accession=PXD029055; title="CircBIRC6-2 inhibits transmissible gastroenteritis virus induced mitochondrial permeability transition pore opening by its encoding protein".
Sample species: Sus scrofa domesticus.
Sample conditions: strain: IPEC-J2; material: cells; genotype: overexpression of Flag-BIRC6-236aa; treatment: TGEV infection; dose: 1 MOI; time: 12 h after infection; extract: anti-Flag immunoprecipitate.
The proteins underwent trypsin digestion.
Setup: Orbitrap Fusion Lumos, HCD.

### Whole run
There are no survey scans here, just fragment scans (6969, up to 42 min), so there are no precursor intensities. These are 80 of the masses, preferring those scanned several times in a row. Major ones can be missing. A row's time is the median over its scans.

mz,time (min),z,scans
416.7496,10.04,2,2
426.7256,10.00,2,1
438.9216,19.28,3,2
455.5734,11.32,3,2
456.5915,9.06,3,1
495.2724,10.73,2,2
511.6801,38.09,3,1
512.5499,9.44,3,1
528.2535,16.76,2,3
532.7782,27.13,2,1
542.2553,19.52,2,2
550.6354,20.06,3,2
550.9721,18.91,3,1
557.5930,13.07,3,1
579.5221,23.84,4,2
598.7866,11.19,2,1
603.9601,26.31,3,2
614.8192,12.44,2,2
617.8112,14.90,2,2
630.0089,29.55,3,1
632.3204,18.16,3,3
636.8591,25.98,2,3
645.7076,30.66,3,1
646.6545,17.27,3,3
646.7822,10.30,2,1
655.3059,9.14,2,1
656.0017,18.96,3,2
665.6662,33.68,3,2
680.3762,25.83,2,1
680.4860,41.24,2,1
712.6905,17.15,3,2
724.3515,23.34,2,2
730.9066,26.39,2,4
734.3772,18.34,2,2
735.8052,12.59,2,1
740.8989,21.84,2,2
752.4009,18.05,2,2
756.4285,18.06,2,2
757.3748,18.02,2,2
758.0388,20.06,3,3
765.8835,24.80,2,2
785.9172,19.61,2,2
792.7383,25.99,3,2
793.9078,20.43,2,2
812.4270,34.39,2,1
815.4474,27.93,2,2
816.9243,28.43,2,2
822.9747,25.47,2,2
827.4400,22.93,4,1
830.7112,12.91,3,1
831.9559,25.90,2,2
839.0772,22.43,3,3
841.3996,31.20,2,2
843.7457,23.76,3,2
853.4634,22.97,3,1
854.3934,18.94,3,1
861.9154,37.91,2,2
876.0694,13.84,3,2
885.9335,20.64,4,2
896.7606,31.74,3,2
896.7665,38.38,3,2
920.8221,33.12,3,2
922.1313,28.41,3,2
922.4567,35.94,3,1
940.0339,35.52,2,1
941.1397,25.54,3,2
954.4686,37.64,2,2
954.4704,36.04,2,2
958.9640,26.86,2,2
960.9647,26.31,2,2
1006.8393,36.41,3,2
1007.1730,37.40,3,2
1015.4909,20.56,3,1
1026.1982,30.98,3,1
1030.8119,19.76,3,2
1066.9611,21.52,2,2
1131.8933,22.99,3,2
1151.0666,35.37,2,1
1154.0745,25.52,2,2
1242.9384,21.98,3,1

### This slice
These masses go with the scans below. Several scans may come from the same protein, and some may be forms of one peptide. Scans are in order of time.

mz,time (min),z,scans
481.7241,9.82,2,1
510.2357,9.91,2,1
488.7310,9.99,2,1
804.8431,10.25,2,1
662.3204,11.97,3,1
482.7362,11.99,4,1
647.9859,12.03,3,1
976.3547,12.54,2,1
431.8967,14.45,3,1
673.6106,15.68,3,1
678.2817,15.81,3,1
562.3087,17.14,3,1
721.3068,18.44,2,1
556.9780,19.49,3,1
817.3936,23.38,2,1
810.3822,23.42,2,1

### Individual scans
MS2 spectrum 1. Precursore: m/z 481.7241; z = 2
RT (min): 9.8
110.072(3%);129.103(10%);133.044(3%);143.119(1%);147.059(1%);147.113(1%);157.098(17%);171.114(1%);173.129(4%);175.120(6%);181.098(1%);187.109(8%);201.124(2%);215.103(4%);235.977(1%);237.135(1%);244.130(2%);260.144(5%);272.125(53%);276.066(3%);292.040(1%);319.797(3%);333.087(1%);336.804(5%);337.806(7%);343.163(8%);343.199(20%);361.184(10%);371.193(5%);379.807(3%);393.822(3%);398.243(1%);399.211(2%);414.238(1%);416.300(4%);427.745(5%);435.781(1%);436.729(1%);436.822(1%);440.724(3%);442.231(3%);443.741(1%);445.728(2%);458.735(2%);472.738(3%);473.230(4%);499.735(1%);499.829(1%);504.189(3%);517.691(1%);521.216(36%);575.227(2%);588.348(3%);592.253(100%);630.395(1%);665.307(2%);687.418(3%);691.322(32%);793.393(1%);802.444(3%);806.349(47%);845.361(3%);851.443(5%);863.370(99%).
Explained peaks: 129.103 [a_2], 133.044 [imm(C(cam))], 143.119 [VA-CO internal], 157.098 [b_2], 171.114 [VA internal], 175.120 [y_1], 187.109 [DV-CO internal], 215.103 [DV internal], 244.130 [a_3], 272.125 [b_3], 343.163 [GDVA internal], 343.199 [a_4], 361.184 [y_3], 371.193 [b_4], 414.238 [a_5], 442.231 [b_5], 504.189 [y_4-NH3], 521.216 [y_4], 575.227 [y_5-NH3], 592.253 [y_5], 691.322 [y_6], 806.349 [y_7], 845.361 [y_8-H2O], 863.370 [y_8]
Top hit: VGDVAC[Carbamidomethyl]GER
Probability correct: 0.99
Could also be: n/a
From: Granulin (A0A8D1HG77)

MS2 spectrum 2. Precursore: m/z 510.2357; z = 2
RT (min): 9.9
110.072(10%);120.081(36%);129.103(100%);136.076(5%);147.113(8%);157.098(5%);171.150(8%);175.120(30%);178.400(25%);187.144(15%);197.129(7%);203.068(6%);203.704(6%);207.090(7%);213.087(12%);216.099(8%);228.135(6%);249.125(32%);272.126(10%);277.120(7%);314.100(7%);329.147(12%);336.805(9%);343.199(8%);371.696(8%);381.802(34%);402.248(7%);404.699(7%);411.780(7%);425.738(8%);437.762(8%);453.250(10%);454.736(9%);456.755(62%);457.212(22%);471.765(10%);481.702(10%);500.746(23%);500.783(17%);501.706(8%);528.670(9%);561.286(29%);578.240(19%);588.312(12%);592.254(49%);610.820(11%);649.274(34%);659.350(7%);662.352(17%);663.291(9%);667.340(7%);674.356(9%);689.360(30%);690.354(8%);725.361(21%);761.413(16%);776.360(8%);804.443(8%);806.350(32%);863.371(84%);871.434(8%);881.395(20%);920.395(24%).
Relative to scan 1, this peptide measures about 57.02 Da heavier. Shared peaks include that scan's b_2, b_3 and y_1. Shifted by that mass: scan 1's y_4 to 578.240, y_5 to 649.274, y_7 to 863.371, y_8 to 920.395.
Explained peaks: 129.103 [a_2], 157.098 [b_2], 175.120 [y_1], 272.126 [b_3], 578.240 [y_4], 649.274 [y_5], 863.371 [y_7], 920.395 [y_8]
Top hit: VGDVAC[Carbamidomethyl]GE[Carbamidomethyl]R
Probability correct: 0.60
Could also be: [Carbamidomethyl]-VGDVAC[Carbamidomethyl]GER (0.05); something unlisted (0.35)
From: Granulin (A0A8D1HG77), if the peptide is right

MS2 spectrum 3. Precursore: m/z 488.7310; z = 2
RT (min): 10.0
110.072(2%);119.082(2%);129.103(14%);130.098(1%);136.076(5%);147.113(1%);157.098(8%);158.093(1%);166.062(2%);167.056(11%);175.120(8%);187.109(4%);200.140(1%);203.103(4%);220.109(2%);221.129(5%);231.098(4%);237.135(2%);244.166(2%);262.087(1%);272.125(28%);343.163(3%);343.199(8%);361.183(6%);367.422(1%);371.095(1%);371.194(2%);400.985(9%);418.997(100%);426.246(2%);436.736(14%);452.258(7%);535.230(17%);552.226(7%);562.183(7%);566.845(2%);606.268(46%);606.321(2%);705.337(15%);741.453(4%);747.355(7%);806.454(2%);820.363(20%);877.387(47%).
Compared with scan 1, the neutral mass is about 14.01 Da heavier. Shared peaks include scan 1's b_2, b_3, b_4, y_1 and y_3. Shifted by that mass: scan 1's y_4 to 535.230, y_5 to 606.268, y_6 to 705.337, y_7 to 820.363, y_8 to 877.387.
Explained peaks: 129.103 [a_2], 157.098 [b_2], 158.093 [y_1-NH3], 175.120 [y_1], 272.125 [b_3], 343.163 [GDVA internal], 343.199 [a_4], 361.183 [y_3], 371.194 [b_4], 535.230 [y_4], 606.268 [y_5], 705.337 [y_6], 820.363 [y_7], 877.387 [y_8]
Top hit: VGDVAC[Propionamide]GER
Probability correct: 0.90
Could also be: n/a
From: Granulin (A0A8D1HG77)

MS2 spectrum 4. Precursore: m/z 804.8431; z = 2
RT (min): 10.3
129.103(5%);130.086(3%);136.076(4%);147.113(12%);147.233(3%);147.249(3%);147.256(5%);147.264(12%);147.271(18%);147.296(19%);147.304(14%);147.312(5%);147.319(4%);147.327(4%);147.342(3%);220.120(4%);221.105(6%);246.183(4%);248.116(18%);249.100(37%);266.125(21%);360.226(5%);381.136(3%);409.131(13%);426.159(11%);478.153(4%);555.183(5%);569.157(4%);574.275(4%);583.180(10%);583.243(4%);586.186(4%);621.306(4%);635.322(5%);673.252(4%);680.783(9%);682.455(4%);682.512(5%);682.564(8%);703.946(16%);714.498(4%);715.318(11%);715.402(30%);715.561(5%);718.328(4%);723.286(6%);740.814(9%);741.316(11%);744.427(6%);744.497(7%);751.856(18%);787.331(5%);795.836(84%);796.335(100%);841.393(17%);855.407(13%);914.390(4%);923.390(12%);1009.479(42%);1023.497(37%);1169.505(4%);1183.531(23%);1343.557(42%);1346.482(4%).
Explained peaks: 129.103 [y_1-H2O], 130.086 [y_1-NH3], 136.076 [imm(Y)], 147.113 [y_1], 246.183 [y_2], 248.116 [b_2-H2O], 249.100 [b_2-NH3], 266.125 [b_2], 360.226 [y_3], 409.131 [b_3-NH3], 426.159 [b_3], 555.183 [HC[Carbamidomethyl]C[Carbamidomethyl]P internal], 569.157 [b_4-NH3], 586.186 [b_4], 635.322 [y_5], 673.252 [b_11-H2O 2+], 740.814 [y_12 2+], 741.316 [y_12 2+ isotope], 795.836 [prec-H2O 2+], 796.335 [prec-NH3 2+], 855.407 [y_7], 1023.497 [y_9], 1183.531 [y_10], 1343.557 [y_11], 1346.482 [b_11-NH3]
Top hit: QHC[Carbamidomethyl]C[Carbamidomethyl]PAGYTC[Propionamide]NVK
Probability correct: 0.75
Could also be: something unlisted (0.25)
From: Granulin (A0A8D1HG77), if the peptide is right

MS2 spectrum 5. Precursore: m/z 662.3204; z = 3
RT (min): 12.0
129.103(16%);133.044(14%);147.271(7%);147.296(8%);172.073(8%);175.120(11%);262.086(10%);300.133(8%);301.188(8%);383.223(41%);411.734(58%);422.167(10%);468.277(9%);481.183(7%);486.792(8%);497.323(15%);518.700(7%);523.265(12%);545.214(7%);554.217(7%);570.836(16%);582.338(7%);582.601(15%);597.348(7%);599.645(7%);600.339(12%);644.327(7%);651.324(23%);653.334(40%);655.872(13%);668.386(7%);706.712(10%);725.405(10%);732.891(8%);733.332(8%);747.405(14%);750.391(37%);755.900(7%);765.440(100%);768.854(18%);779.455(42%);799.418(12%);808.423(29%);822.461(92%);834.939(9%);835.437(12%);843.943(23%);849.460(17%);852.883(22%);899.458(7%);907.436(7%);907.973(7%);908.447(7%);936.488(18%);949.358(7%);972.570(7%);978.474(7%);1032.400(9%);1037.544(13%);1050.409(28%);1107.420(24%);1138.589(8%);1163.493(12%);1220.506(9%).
Explained peaks: 133.044 [imm(C(cam))], 175.120 [y_1], 262.086 [b_2], 383.223 [y_7 2+], 518.700 [b_8 2+], 545.214 [b_9-H2O 2+], 554.217 [b_9 2+], 597.348 [y_5], 668.386 [y_6], 765.440 [y_7], 949.358 [b_7], 1107.420 [b_9], 1220.506 [b_10]
Top hit: TC[Carbamidomethyl]E[Carbamidomethyl]KEEDSALPATHLAR
Probability correct: 0.15
Could also be: TC[Carbamidomethyl]EKE[Carbamidomethyl]EDSALPATHLAR (0.15); TC[Carbamidomethyl]EKEE[Carbamidomethyl]DSALPATHLAR (0.15); TC[Carbamidomethyl]EKEED[Carbamidomethyl]SALPATHLAR (0.15); something unlisted (0.40)
From: Granulin (A0A8D1HG77), if the peptide is right

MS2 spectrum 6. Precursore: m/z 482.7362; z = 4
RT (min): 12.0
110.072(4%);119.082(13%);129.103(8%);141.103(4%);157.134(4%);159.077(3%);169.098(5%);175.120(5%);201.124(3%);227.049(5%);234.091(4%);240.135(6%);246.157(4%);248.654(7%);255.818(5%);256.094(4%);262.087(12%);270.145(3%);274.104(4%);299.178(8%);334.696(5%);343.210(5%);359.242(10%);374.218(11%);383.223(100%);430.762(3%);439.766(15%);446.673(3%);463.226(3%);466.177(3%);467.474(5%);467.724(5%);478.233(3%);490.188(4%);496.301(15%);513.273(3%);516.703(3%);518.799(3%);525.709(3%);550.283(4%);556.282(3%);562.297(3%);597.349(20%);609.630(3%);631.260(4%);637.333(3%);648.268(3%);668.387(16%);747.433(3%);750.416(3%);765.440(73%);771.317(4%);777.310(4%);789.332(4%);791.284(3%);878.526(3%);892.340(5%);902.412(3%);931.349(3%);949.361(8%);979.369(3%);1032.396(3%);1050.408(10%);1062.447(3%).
Explained peaks: 110.072 [imm(H)], 141.103 [PA-CO internal], 159.077 [SA internal], 169.098 [PA internal], 175.120 [y_1], 234.091 [a_2], 246.157 [y_2], 248.654 [y_4 2+], 255.818 [y_7 3+], 256.094 [DSA-H2O internal], 262.087 [b_2], 270.145 [PAT internal], 274.104 [DSA internal], 299.178 [y_5 2+], 334.696 [y_6 2+], 359.242 [y_3], 374.218 [y_7-H2O 2+], 383.223 [y_7 2+], 430.762 [y_8-H2O 2+], 439.766 [y_8 2+], 446.673 [b_7 2+], 478.233 [prec-H2O 4+], 490.188 [b_8 2+], 496.301 [y_4], 513.273 [y_14 3+], 516.703 [b_9-H2O 2+], 518.799 [y_10 2+], 525.709 [b_9 2+], 556.282 [y_15 3+], 597.349 [y_5], 609.630 [y_16 3+], 648.268 [b_5], 668.387 [y_6], 747.433 [y_7-H2O], 765.440 [y_7], 777.310 [b_6], 878.526 [y_8], 892.340 [b_7], 979.369 [b_8], 1032.396 [b_9-H2O], 1050.408 [b_9]
Top hit: TC[Carbamidomethyl]EKEEDSALPATHLAR
Probability correct: 0.99
Could also be: n/a
From: Granulin (A0A8D1HG77)

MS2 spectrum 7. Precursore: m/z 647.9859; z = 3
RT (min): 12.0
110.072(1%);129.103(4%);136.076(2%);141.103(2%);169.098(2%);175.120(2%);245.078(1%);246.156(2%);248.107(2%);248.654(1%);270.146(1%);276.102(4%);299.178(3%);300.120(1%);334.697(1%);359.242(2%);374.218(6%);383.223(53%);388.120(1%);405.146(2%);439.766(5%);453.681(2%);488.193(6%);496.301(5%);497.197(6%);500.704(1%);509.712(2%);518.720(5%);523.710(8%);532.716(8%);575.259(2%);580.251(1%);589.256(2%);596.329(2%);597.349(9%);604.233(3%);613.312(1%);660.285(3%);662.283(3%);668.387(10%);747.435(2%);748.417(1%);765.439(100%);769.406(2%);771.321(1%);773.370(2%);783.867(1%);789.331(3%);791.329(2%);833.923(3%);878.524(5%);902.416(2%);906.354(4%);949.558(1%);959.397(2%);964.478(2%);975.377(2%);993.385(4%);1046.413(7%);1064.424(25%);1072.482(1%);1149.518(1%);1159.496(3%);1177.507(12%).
Against scan 6, this peptide measures about 14.02 Da heavier. Recurring here: scan 6's y_5, y_5 2+, y_6, y_6 2+, y_7, y_7 2+, y_8 and y_8 2+. Shifted by that mass, divided by the ion's charge: that scan's b_2 to 276.102, b_5 to 662.283, b_6 to 791.329, b_7 to 906.354, b_7 2+ to 453.681.
Explained peaks: 110.072 [imm(H)], 141.103 [PA-CO internal], 169.098 [PA internal], 175.120 [y_1], 245.078 [ED internal], 246.156 [y_2], 248.107 [a_2], 248.654 [y_4 2+], 270.146 [PAT internal], 276.102 [b_2], 299.178 [y_5 2+], 334.697 [y_6 2+], 359.242 [y_3], 374.218 [y_7-H2O 2+], 383.223 [y_7 2+], 405.146 [b_3], 439.766 [y_8 2+], 453.681 [b_7 2+], 488.193 [b_8-H2O 2+], 496.301 [y_4], 497.197 [b_8 2+], 523.710 [b_9-H2O 2+], 532.716 [b_9 2+], 580.251 [b_10-H2O 2+], 589.256 [b_10 2+], 597.349 [y_5], 662.283 [b_5], 668.387 [y_6], 747.435 [y_7-H2O], 748.417 [y_7-NH3], 765.439 [y_7], 769.406 [y_14 2+], 791.329 [b_6], 833.923 [y_15 2+], 878.524 [y_8], 906.354 [b_7], 949.558 [y_9], 975.377 [b_8-H2O], 993.385 [b_8], 1046.413 [b_9-H2O], 1064.424 [b_9], 1149.518 [a_10], 1159.496 [b_10-H2O], 1177.507 [b_10]
Top hit: TC[Propionamide]EKEEDSALPATHLAR
Probability correct: 0.75
Could also be: something unlisted (0.25)
From: Granulin (A0A8D1HG77), if the peptide is right

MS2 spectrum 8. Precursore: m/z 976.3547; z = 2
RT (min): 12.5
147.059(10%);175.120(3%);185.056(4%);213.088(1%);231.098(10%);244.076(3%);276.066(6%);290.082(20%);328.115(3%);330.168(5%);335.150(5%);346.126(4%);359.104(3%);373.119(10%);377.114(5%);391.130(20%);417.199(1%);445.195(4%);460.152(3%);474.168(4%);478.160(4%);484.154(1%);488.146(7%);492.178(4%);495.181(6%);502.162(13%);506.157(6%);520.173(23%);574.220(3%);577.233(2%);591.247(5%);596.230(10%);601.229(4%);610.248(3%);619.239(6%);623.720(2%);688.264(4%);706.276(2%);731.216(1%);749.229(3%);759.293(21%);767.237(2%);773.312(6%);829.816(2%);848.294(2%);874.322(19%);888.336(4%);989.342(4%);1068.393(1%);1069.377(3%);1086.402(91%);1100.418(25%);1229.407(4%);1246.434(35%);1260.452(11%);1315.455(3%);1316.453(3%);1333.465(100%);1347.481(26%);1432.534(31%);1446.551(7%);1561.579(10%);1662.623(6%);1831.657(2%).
Explained peaks: none
Top hit: none found

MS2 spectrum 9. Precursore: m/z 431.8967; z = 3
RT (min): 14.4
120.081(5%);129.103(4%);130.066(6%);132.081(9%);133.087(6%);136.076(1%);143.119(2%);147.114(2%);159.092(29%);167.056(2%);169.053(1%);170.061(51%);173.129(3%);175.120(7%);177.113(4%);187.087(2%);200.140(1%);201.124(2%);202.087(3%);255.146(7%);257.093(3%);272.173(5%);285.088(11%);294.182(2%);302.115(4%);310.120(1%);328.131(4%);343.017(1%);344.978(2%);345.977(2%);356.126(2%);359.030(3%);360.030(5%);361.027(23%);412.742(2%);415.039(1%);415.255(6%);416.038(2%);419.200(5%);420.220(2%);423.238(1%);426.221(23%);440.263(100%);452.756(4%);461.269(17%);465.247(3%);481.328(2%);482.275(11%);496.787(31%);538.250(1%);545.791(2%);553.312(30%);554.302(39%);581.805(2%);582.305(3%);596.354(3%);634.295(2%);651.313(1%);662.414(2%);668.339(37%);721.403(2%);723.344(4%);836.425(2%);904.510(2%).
Explained peaks: 159.092 [imm(W)], 175.120 [y_1], 255.146 [y_2-NH3], 272.173 [y_2], 302.115 [b_2], 412.742 [y_7 2+], 419.200 [b_7-NH3 2+], 423.238 [y_4-NH3], 426.221 [prec-NH3 3+], 440.263 [y_4], 452.756 [y_8-NH3 2+], 461.269 [y_8 2+], 482.275 [PLRD internal], 496.787 [y_9 2+], 545.791 [y_10-NH3 2+], 554.302 [y_10 2+], 904.510 [y_8-NH3]
Top hit: WDAPLRDPAPR
Probability correct: 0.99
Could also be: n/a
From: Granulin (A0A8D1HG77)

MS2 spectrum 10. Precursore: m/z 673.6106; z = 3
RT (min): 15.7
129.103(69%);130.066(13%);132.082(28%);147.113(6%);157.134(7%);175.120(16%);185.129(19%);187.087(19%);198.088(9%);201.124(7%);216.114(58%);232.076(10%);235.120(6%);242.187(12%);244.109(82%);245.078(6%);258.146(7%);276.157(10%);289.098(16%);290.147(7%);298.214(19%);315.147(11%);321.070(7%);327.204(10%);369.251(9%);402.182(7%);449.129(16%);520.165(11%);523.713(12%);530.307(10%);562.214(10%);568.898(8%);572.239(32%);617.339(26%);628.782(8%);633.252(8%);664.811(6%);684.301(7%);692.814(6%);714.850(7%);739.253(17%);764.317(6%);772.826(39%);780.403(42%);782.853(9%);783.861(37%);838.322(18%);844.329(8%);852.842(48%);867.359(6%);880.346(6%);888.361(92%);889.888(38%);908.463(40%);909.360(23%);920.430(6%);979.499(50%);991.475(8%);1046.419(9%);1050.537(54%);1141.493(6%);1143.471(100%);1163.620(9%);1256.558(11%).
Explained peaks: 175.120 [y_1], 216.114 [a_2], 232.076 [AC[Carbamidomethyl] internal], 235.120 [PH internal], 244.109 [b_2], 245.078 [ED internal], 289.098 [C[Carbamidomethyl]Q internal], 290.147 [y_2], 315.147 [b_3], 321.070 [C[Carbamidomethyl]C[Carbamidomethyl] internal], 402.182 [C[Carbamidomethyl]QL internal], 449.129 [C[Carbamidomethyl]C[Carbamidomethyl]Q internal], 520.165 [AC[Carbamidomethyl]C[Carbamidomethyl]Q internal], 523.713 [y_8 2+], 562.214 [C[Carbamidomethyl]C[Carbamidomethyl]QL internal], 568.898 [y_13 3+], 572.239 [y_9 2+], 628.782 [y_10 2+], 684.301 [y_11-NH3 2+], 692.814 [y_11 2+], 739.253 [y_5], 764.317 [y_12-NH3 2+], 772.826 [y_12 2+], 838.322 [y_6], 844.329 [y_13-NH3 2+], 852.842 [y_13 2+], 888.361 [y_14 2+], 909.360 [y_7], 1046.419 [y_8], 1143.471 [y_9], 1256.558 [y_10]
Top hit: GWAC[Carbamidomethyl]C[Carbamidomethyl]QLPHAVC[Carbamidomethyl]C[Carbamidomethyl]EDR
Probability correct: 0.99
Could also be: n/a
From: Granulin (A0A8D1HG77)

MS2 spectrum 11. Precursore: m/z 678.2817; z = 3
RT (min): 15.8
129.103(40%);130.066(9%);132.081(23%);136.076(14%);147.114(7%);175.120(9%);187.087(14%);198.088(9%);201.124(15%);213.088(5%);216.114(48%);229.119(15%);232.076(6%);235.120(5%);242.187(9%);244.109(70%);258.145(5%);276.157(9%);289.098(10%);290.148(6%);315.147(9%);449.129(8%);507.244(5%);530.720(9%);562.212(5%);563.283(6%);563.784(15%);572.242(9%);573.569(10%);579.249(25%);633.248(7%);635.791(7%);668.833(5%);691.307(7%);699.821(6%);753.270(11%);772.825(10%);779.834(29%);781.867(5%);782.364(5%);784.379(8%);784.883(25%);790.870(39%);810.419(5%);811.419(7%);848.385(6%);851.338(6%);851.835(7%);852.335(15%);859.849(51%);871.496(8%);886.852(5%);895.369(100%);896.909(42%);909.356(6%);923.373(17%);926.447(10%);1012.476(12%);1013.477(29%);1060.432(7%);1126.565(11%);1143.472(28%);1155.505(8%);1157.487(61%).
Relative to scan 10, this peptide measures about 14.01 Da heavier. Shared peaks include that scan's b_2, b_3, y_1 and y_2. Shifted by that mass, divided by the ion's charge: that scan's y_5 to 753.270, y_6 to 852.335, y_7 to 923.373, y_8 to 1060.432, y_8 2+ to 530.720.
Explained peaks: 175.120 [y_1], 216.114 [a_2], 232.076 [AC[Carbamidomethyl] internal], 235.120 [PH internal], 244.109 [b_2], 289.098 [C[Carbamidomethyl]Q internal], 290.148 [y_2], 315.147 [b_3], 449.129 [C[Carbamidomethyl]C[Carbamidomethyl]Q internal], 530.720 [y_8 2+], 562.212 [C[Carbamidomethyl]C[Carbamidomethyl]QL internal], 573.569 [y_13 3+], 579.249 [y_9 2+], 635.791 [y_10 2+], 691.307 [y_11-NH3 2+], 699.821 [y_11 2+], 753.270 [y_5], 779.834 [y_12 2+], 851.338 [y_13-NH3 2+], 851.835 [y_13-NH3 2+ isotope], 852.335 [y_6], 859.849 [y_13 2+], 886.852 [y_14-NH3 2+], 895.369 [y_14 2+], 923.373 [y_7], 1060.432 [y_8], 1157.487 [y_9]
Top hit: GWAC[Carbamidomethyl]C[Carbamidomethyl]QLPHAVC[Carbamidomethyl]C[Carbamidomethyl]E[Methyl]DR
Probability correct: 0.80
Could also be: GWAC[Carbamidomethyl]C[Carbamidomethyl]QLPHAVC[Carbamidomethyl]C[Carbamidomethyl]ED[Methyl]R (0.05)
From: Granulin (A0A8D1HG77)

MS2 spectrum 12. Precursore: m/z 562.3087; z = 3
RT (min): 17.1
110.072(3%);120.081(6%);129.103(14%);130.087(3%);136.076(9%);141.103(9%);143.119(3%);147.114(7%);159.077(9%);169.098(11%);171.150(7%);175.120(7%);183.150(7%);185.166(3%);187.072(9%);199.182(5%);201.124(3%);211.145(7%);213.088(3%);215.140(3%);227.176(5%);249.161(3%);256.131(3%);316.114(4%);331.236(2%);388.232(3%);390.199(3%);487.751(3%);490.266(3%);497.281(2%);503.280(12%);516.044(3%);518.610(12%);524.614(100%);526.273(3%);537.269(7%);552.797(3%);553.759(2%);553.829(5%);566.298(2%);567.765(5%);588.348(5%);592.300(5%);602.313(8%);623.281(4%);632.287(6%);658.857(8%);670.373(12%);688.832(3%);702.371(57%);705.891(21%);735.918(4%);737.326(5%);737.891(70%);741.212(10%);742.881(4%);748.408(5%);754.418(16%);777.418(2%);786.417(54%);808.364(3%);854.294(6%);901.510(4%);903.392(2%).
Explained peaks: 175.120 [y_1], 183.150 [a_2], 211.145 [b_2], 256.131 [PAS internal], 524.614 [y_14 3+], 602.313 [y_10 2+], 658.857 [y_11 2+], 670.373 [y_12-CH4SO 2+], 702.371 [y_12 2+], 705.891 [y_13-CH4SO 2+], 737.891 [y_13 2+], 748.408 [y_6], 754.418 [y_14-CH4SO 2+], 777.418 [y_14-H2O 2+], 786.417 [y_14 2+]
Top hit: IPASLSRPDLLAM[Oxidation]ER
Probability correct: 0.99
Could also be: n/a
From: Granulin (A0A8D1HG77)

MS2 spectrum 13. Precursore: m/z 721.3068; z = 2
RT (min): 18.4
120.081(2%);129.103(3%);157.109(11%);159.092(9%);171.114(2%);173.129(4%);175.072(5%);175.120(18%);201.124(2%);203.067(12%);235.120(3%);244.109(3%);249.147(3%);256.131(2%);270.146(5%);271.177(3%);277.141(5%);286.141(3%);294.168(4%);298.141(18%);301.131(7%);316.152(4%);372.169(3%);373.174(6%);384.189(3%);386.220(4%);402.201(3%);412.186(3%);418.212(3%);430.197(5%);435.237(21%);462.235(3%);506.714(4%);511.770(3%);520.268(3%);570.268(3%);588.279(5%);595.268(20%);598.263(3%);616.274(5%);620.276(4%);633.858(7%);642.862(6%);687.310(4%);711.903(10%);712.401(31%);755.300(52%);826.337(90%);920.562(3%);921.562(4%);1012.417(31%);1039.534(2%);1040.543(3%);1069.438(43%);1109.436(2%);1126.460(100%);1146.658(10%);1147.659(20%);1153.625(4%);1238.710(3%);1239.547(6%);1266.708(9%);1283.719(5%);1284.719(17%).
Explained peaks: 157.109 [y_1-H2O], 159.092 [imm(W)], 171.114 [LG internal], 173.129 [SL-CO internal], 175.072 [a_2], 175.120 [y_1], 201.124 [SL internal], 203.067 [b_2], 244.109 [GW internal], 298.141 [b_3-H2O], 301.131 [GGW internal], 316.152 [b_3], 372.169 [GGWA internal], 373.174 [b_4], 402.201 [a_5], 412.186 [b_5-H2O], 418.212 [y_3-NH3], 430.197 [b_5], 435.237 [y_3], 506.714 [y_7 2+], 588.279 [a_6], 595.268 [y_4], 598.263 [b_6-H2O], 616.274 [b_6], 620.276 [y_10 2+], 687.310 [b_7], 755.300 [y_5], 826.337 [y_6], 1012.417 [y_7], 1069.438 [y_8], 1109.436 [y_9-NH3], 1126.460 [y_9], 1239.547 [y_10]
Top hit: DSLGGWAC[Carbamidomethyl]C[Carbamidomethyl]PYR
Probability correct: 0.99
Could also be: n/a
From: Granulin (A0A8D1HG77)

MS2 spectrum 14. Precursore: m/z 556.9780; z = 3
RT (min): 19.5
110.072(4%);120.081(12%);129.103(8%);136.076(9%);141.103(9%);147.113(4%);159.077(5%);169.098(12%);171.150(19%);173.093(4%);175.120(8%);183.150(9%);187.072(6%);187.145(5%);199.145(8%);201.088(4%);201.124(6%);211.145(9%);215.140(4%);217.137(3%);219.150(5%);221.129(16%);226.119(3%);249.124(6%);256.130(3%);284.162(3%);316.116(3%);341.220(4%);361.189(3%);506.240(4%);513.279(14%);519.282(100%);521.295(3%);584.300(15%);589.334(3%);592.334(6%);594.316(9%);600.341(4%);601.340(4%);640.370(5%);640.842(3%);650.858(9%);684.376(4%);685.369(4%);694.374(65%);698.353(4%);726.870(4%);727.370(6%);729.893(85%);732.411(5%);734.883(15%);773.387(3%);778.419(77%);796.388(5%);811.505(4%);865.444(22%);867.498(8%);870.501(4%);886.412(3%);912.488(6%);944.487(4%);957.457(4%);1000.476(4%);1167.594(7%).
Relative to scan 12, this peptide measures about 15.99 Da lighter. Recurring here: that scan's b_2 and y_1. Moved by the same mass, divided by the ion's charge: that scan's y_6 to 732.411, y_10 2+ to 594.316, y_11 2+ to 650.858, y_12 2+ to 694.374, y_13 2+ to 729.893.
Explained peaks: 141.103 [PA-CO internal], 159.077 [AS internal], 169.098 [PA internal], 175.120 [y_1], 183.150 [a_2], 201.124 [SL internal], 211.145 [b_2], 256.130 [PAS internal], 506.240 [y_4], 519.282 [y_14 3+], 594.316 [y_10 2+], 650.858 [y_11 2+], 685.369 [y_12-H2O 2+], 694.374 [y_12 2+], 729.893 [y_13 2+], 732.411 [y_6], 778.419 [y_14 2+], 944.487 [y_8]
Top hit: IPASLSRPDLLAMER
Probability correct: 0.99
Could also be: n/a
From: Granulin (A0A8D1HG77)

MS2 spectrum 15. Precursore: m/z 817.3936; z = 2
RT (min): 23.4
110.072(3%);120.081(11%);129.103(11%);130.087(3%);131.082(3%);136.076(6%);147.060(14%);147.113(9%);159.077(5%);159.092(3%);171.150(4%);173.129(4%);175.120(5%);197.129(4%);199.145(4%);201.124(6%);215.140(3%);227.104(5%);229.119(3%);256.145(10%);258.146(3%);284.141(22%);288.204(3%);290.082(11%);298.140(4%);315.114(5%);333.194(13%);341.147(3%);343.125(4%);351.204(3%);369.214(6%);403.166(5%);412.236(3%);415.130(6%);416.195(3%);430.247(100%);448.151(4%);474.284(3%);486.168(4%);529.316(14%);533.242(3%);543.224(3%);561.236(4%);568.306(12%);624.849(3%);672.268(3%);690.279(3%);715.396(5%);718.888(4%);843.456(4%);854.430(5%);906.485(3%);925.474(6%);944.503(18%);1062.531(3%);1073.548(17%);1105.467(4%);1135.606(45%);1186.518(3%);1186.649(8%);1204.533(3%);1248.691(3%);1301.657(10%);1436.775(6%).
Explained peaks: 129.103 [y_1-H2O], 130.087 [y_1-NH3], 131.082 [a_2], 147.113 [y_1], 159.077 [b_2], 159.092 [imm(W)], 197.129 [VP internal], 201.124 [DL-CO internal], 229.119 [DL internal], 256.145 [PW-CO internal], 284.141 [PW internal], 290.082 [C[Propionamide]D internal], 315.114 [b_3-H2O], 333.194 [y_2], 403.166 [C[Propionamide]DL internal], 412.236 [y_3-H2O], 416.195 [TQW internal], 430.247 [y_3], 448.151 [b_4], 529.316 [y_4], 533.242 [a_5], 543.224 [b_5-H2O], 561.236 [b_5], 672.268 [b_6-H2O], 690.279 [b_6], 715.396 [y_5], 843.456 [y_6], 944.503 [y_7], 1073.548 [y_8], 1105.467 [b_9], 1186.518 [b_10-H2O], 1204.533 [b_10], 1301.657 [y_10]
Top hit: GTC[Propionamide]DLETQWVPWK
Probability correct: 0.90
Could also be: n/a
From: Granulin (A0A8D1HG77)

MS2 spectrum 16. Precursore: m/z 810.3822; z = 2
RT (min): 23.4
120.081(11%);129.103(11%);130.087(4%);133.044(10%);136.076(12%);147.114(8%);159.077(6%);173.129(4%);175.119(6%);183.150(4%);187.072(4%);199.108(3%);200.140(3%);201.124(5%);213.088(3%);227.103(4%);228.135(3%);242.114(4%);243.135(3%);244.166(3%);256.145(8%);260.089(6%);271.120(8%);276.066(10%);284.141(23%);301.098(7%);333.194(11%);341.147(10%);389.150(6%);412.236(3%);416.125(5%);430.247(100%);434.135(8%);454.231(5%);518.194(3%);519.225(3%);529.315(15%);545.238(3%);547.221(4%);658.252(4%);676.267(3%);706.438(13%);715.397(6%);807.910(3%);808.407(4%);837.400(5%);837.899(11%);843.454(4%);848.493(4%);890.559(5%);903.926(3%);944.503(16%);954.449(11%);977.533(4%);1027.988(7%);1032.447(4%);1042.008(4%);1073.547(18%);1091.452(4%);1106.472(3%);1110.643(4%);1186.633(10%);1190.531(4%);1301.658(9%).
Against scan 15, the neutral mass is about 14.02 Da lighter. Shared peaks include scan 15's y_2, y_3, y_4, y_5, y_6, y_7, y_8 and y_10. Shifted by that mass: scan 15's b_4 to 434.135, b_5 to 547.221, b_6 to 676.267, b_9 to 1091.452, b_10 to 1190.531.
Explained peaks: 129.103 [y_1-H2O], 130.087 [y_1-NH3], 133.044 [imm(C(cam))], 147.114 [y_1], 159.077 [b_2], 243.135 [LE internal], 256.145 [PW-CO internal], 276.066 [C[Carbamidomethyl]D internal], 284.141 [PW internal], 301.098 [b_3-H2O], 333.194 [y_2], 389.150 [C[Carbamidomethyl]DL internal], 412.236 [y_3-H2O], 416.125 [b_4-H2O], 430.247 [y_3], 434.135 [b_4], 518.194 [C[Carbamidomethyl]DLE internal], 519.225 [a_5], 529.315 [y_4], 545.238 [ETQW internal], 547.221 [b_5], 658.252 [b_6-H2O], 676.267 [b_6], 715.397 [y_5], 843.454 [y_6], 944.503 [y_7], 1073.547 [y_8], 1091.452 [b_9], 1186.633 [y_9], 1190.531 [b_10], 1301.658 [y_10]
Top hit: GTC[Carbamidomethyl]DLETQWVPWK
Probability correct: 0.99
Could also be: n/a
From: Granulin (A0A8D1HG77)

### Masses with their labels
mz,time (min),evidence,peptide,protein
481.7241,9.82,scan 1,VGDVAC[Carbamidomethyl]GER,Granulin (A0A8D1HG77)
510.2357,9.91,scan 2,VGDVAC[Carbamidomethyl]GE[Carbamidomethyl]R (uncertain),"Granulin (A0A8D1HG77), if the peptide is right"
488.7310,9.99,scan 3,VGDVAC[Propionamide]GER,Granulin (A0A8D1HG77)
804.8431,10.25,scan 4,QHC[Carbamidomethyl]C[Carbamidomethyl]PAGYTC[Propionamide]NVK (uncertain),"Granulin (A0A8D1HG77), if the peptide is right"
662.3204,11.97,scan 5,TC[Carbamidomethyl]E[Carbamidomethyl]KEEDSALPATHLAR (only a guess),"Granulin (A0A8D1HG77), if the peptide is right"
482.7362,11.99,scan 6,TC[Carbamidomethyl]EKEEDSALPATHLAR,Granulin (A0A8D1HG77)
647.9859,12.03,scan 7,TC[Propionamide]EKEEDSALPATHLAR (uncertain),"Granulin (A0A8D1HG77), if the peptide is right"
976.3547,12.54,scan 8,unassigned,-
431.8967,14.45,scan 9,WDAPLRDPAPR,Granulin (A0A8D1HG77)
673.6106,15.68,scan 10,GWAC[Carbamidomethyl]C[Carbamidomethyl]QLPHAVC[Carbamidomethyl]C[Carbamidomethyl]EDR,Granulin (A0A8D1HG77)
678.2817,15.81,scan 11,GWAC[Carbamidomethyl]C[Carbamidomethyl]QLPHAVC[Carbamidomethyl]C[Carbamidomethyl]E[Methyl]DR (site uncertain),Granulin (A0A8D1HG77)
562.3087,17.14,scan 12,IPASLSRPDLLAM[Oxidation]ER,Granulin (A0A8D1HG77)
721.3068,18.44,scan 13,DSLGGWAC[Carbamidomethyl]C[Carbamidomethyl]PYR,Granulin (A0A8D1HG77)
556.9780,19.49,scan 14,IPASLSRPDLLAMER,Granulin (A0A8D1HG77)
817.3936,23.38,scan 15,GTC[Propionamide]DLETQWVPWK,Granulin (A0A8D1HG77)
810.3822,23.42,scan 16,GTC[Carbamidomethyl]DLETQWVPWK,Granulin (A0A8D1HG77)

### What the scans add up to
- Scans 1, 3, 6, 9, 10, 11, 12, 13, 14, 15 and 16: 7 peptides of Granulin (A0A8D1HG77). These scans cover residues 400-412, 415-429, 531-546, 562-587, 599-610 and 680-690 of its 693 residues. Scans 2, 4, 5 and 7 may belong here too.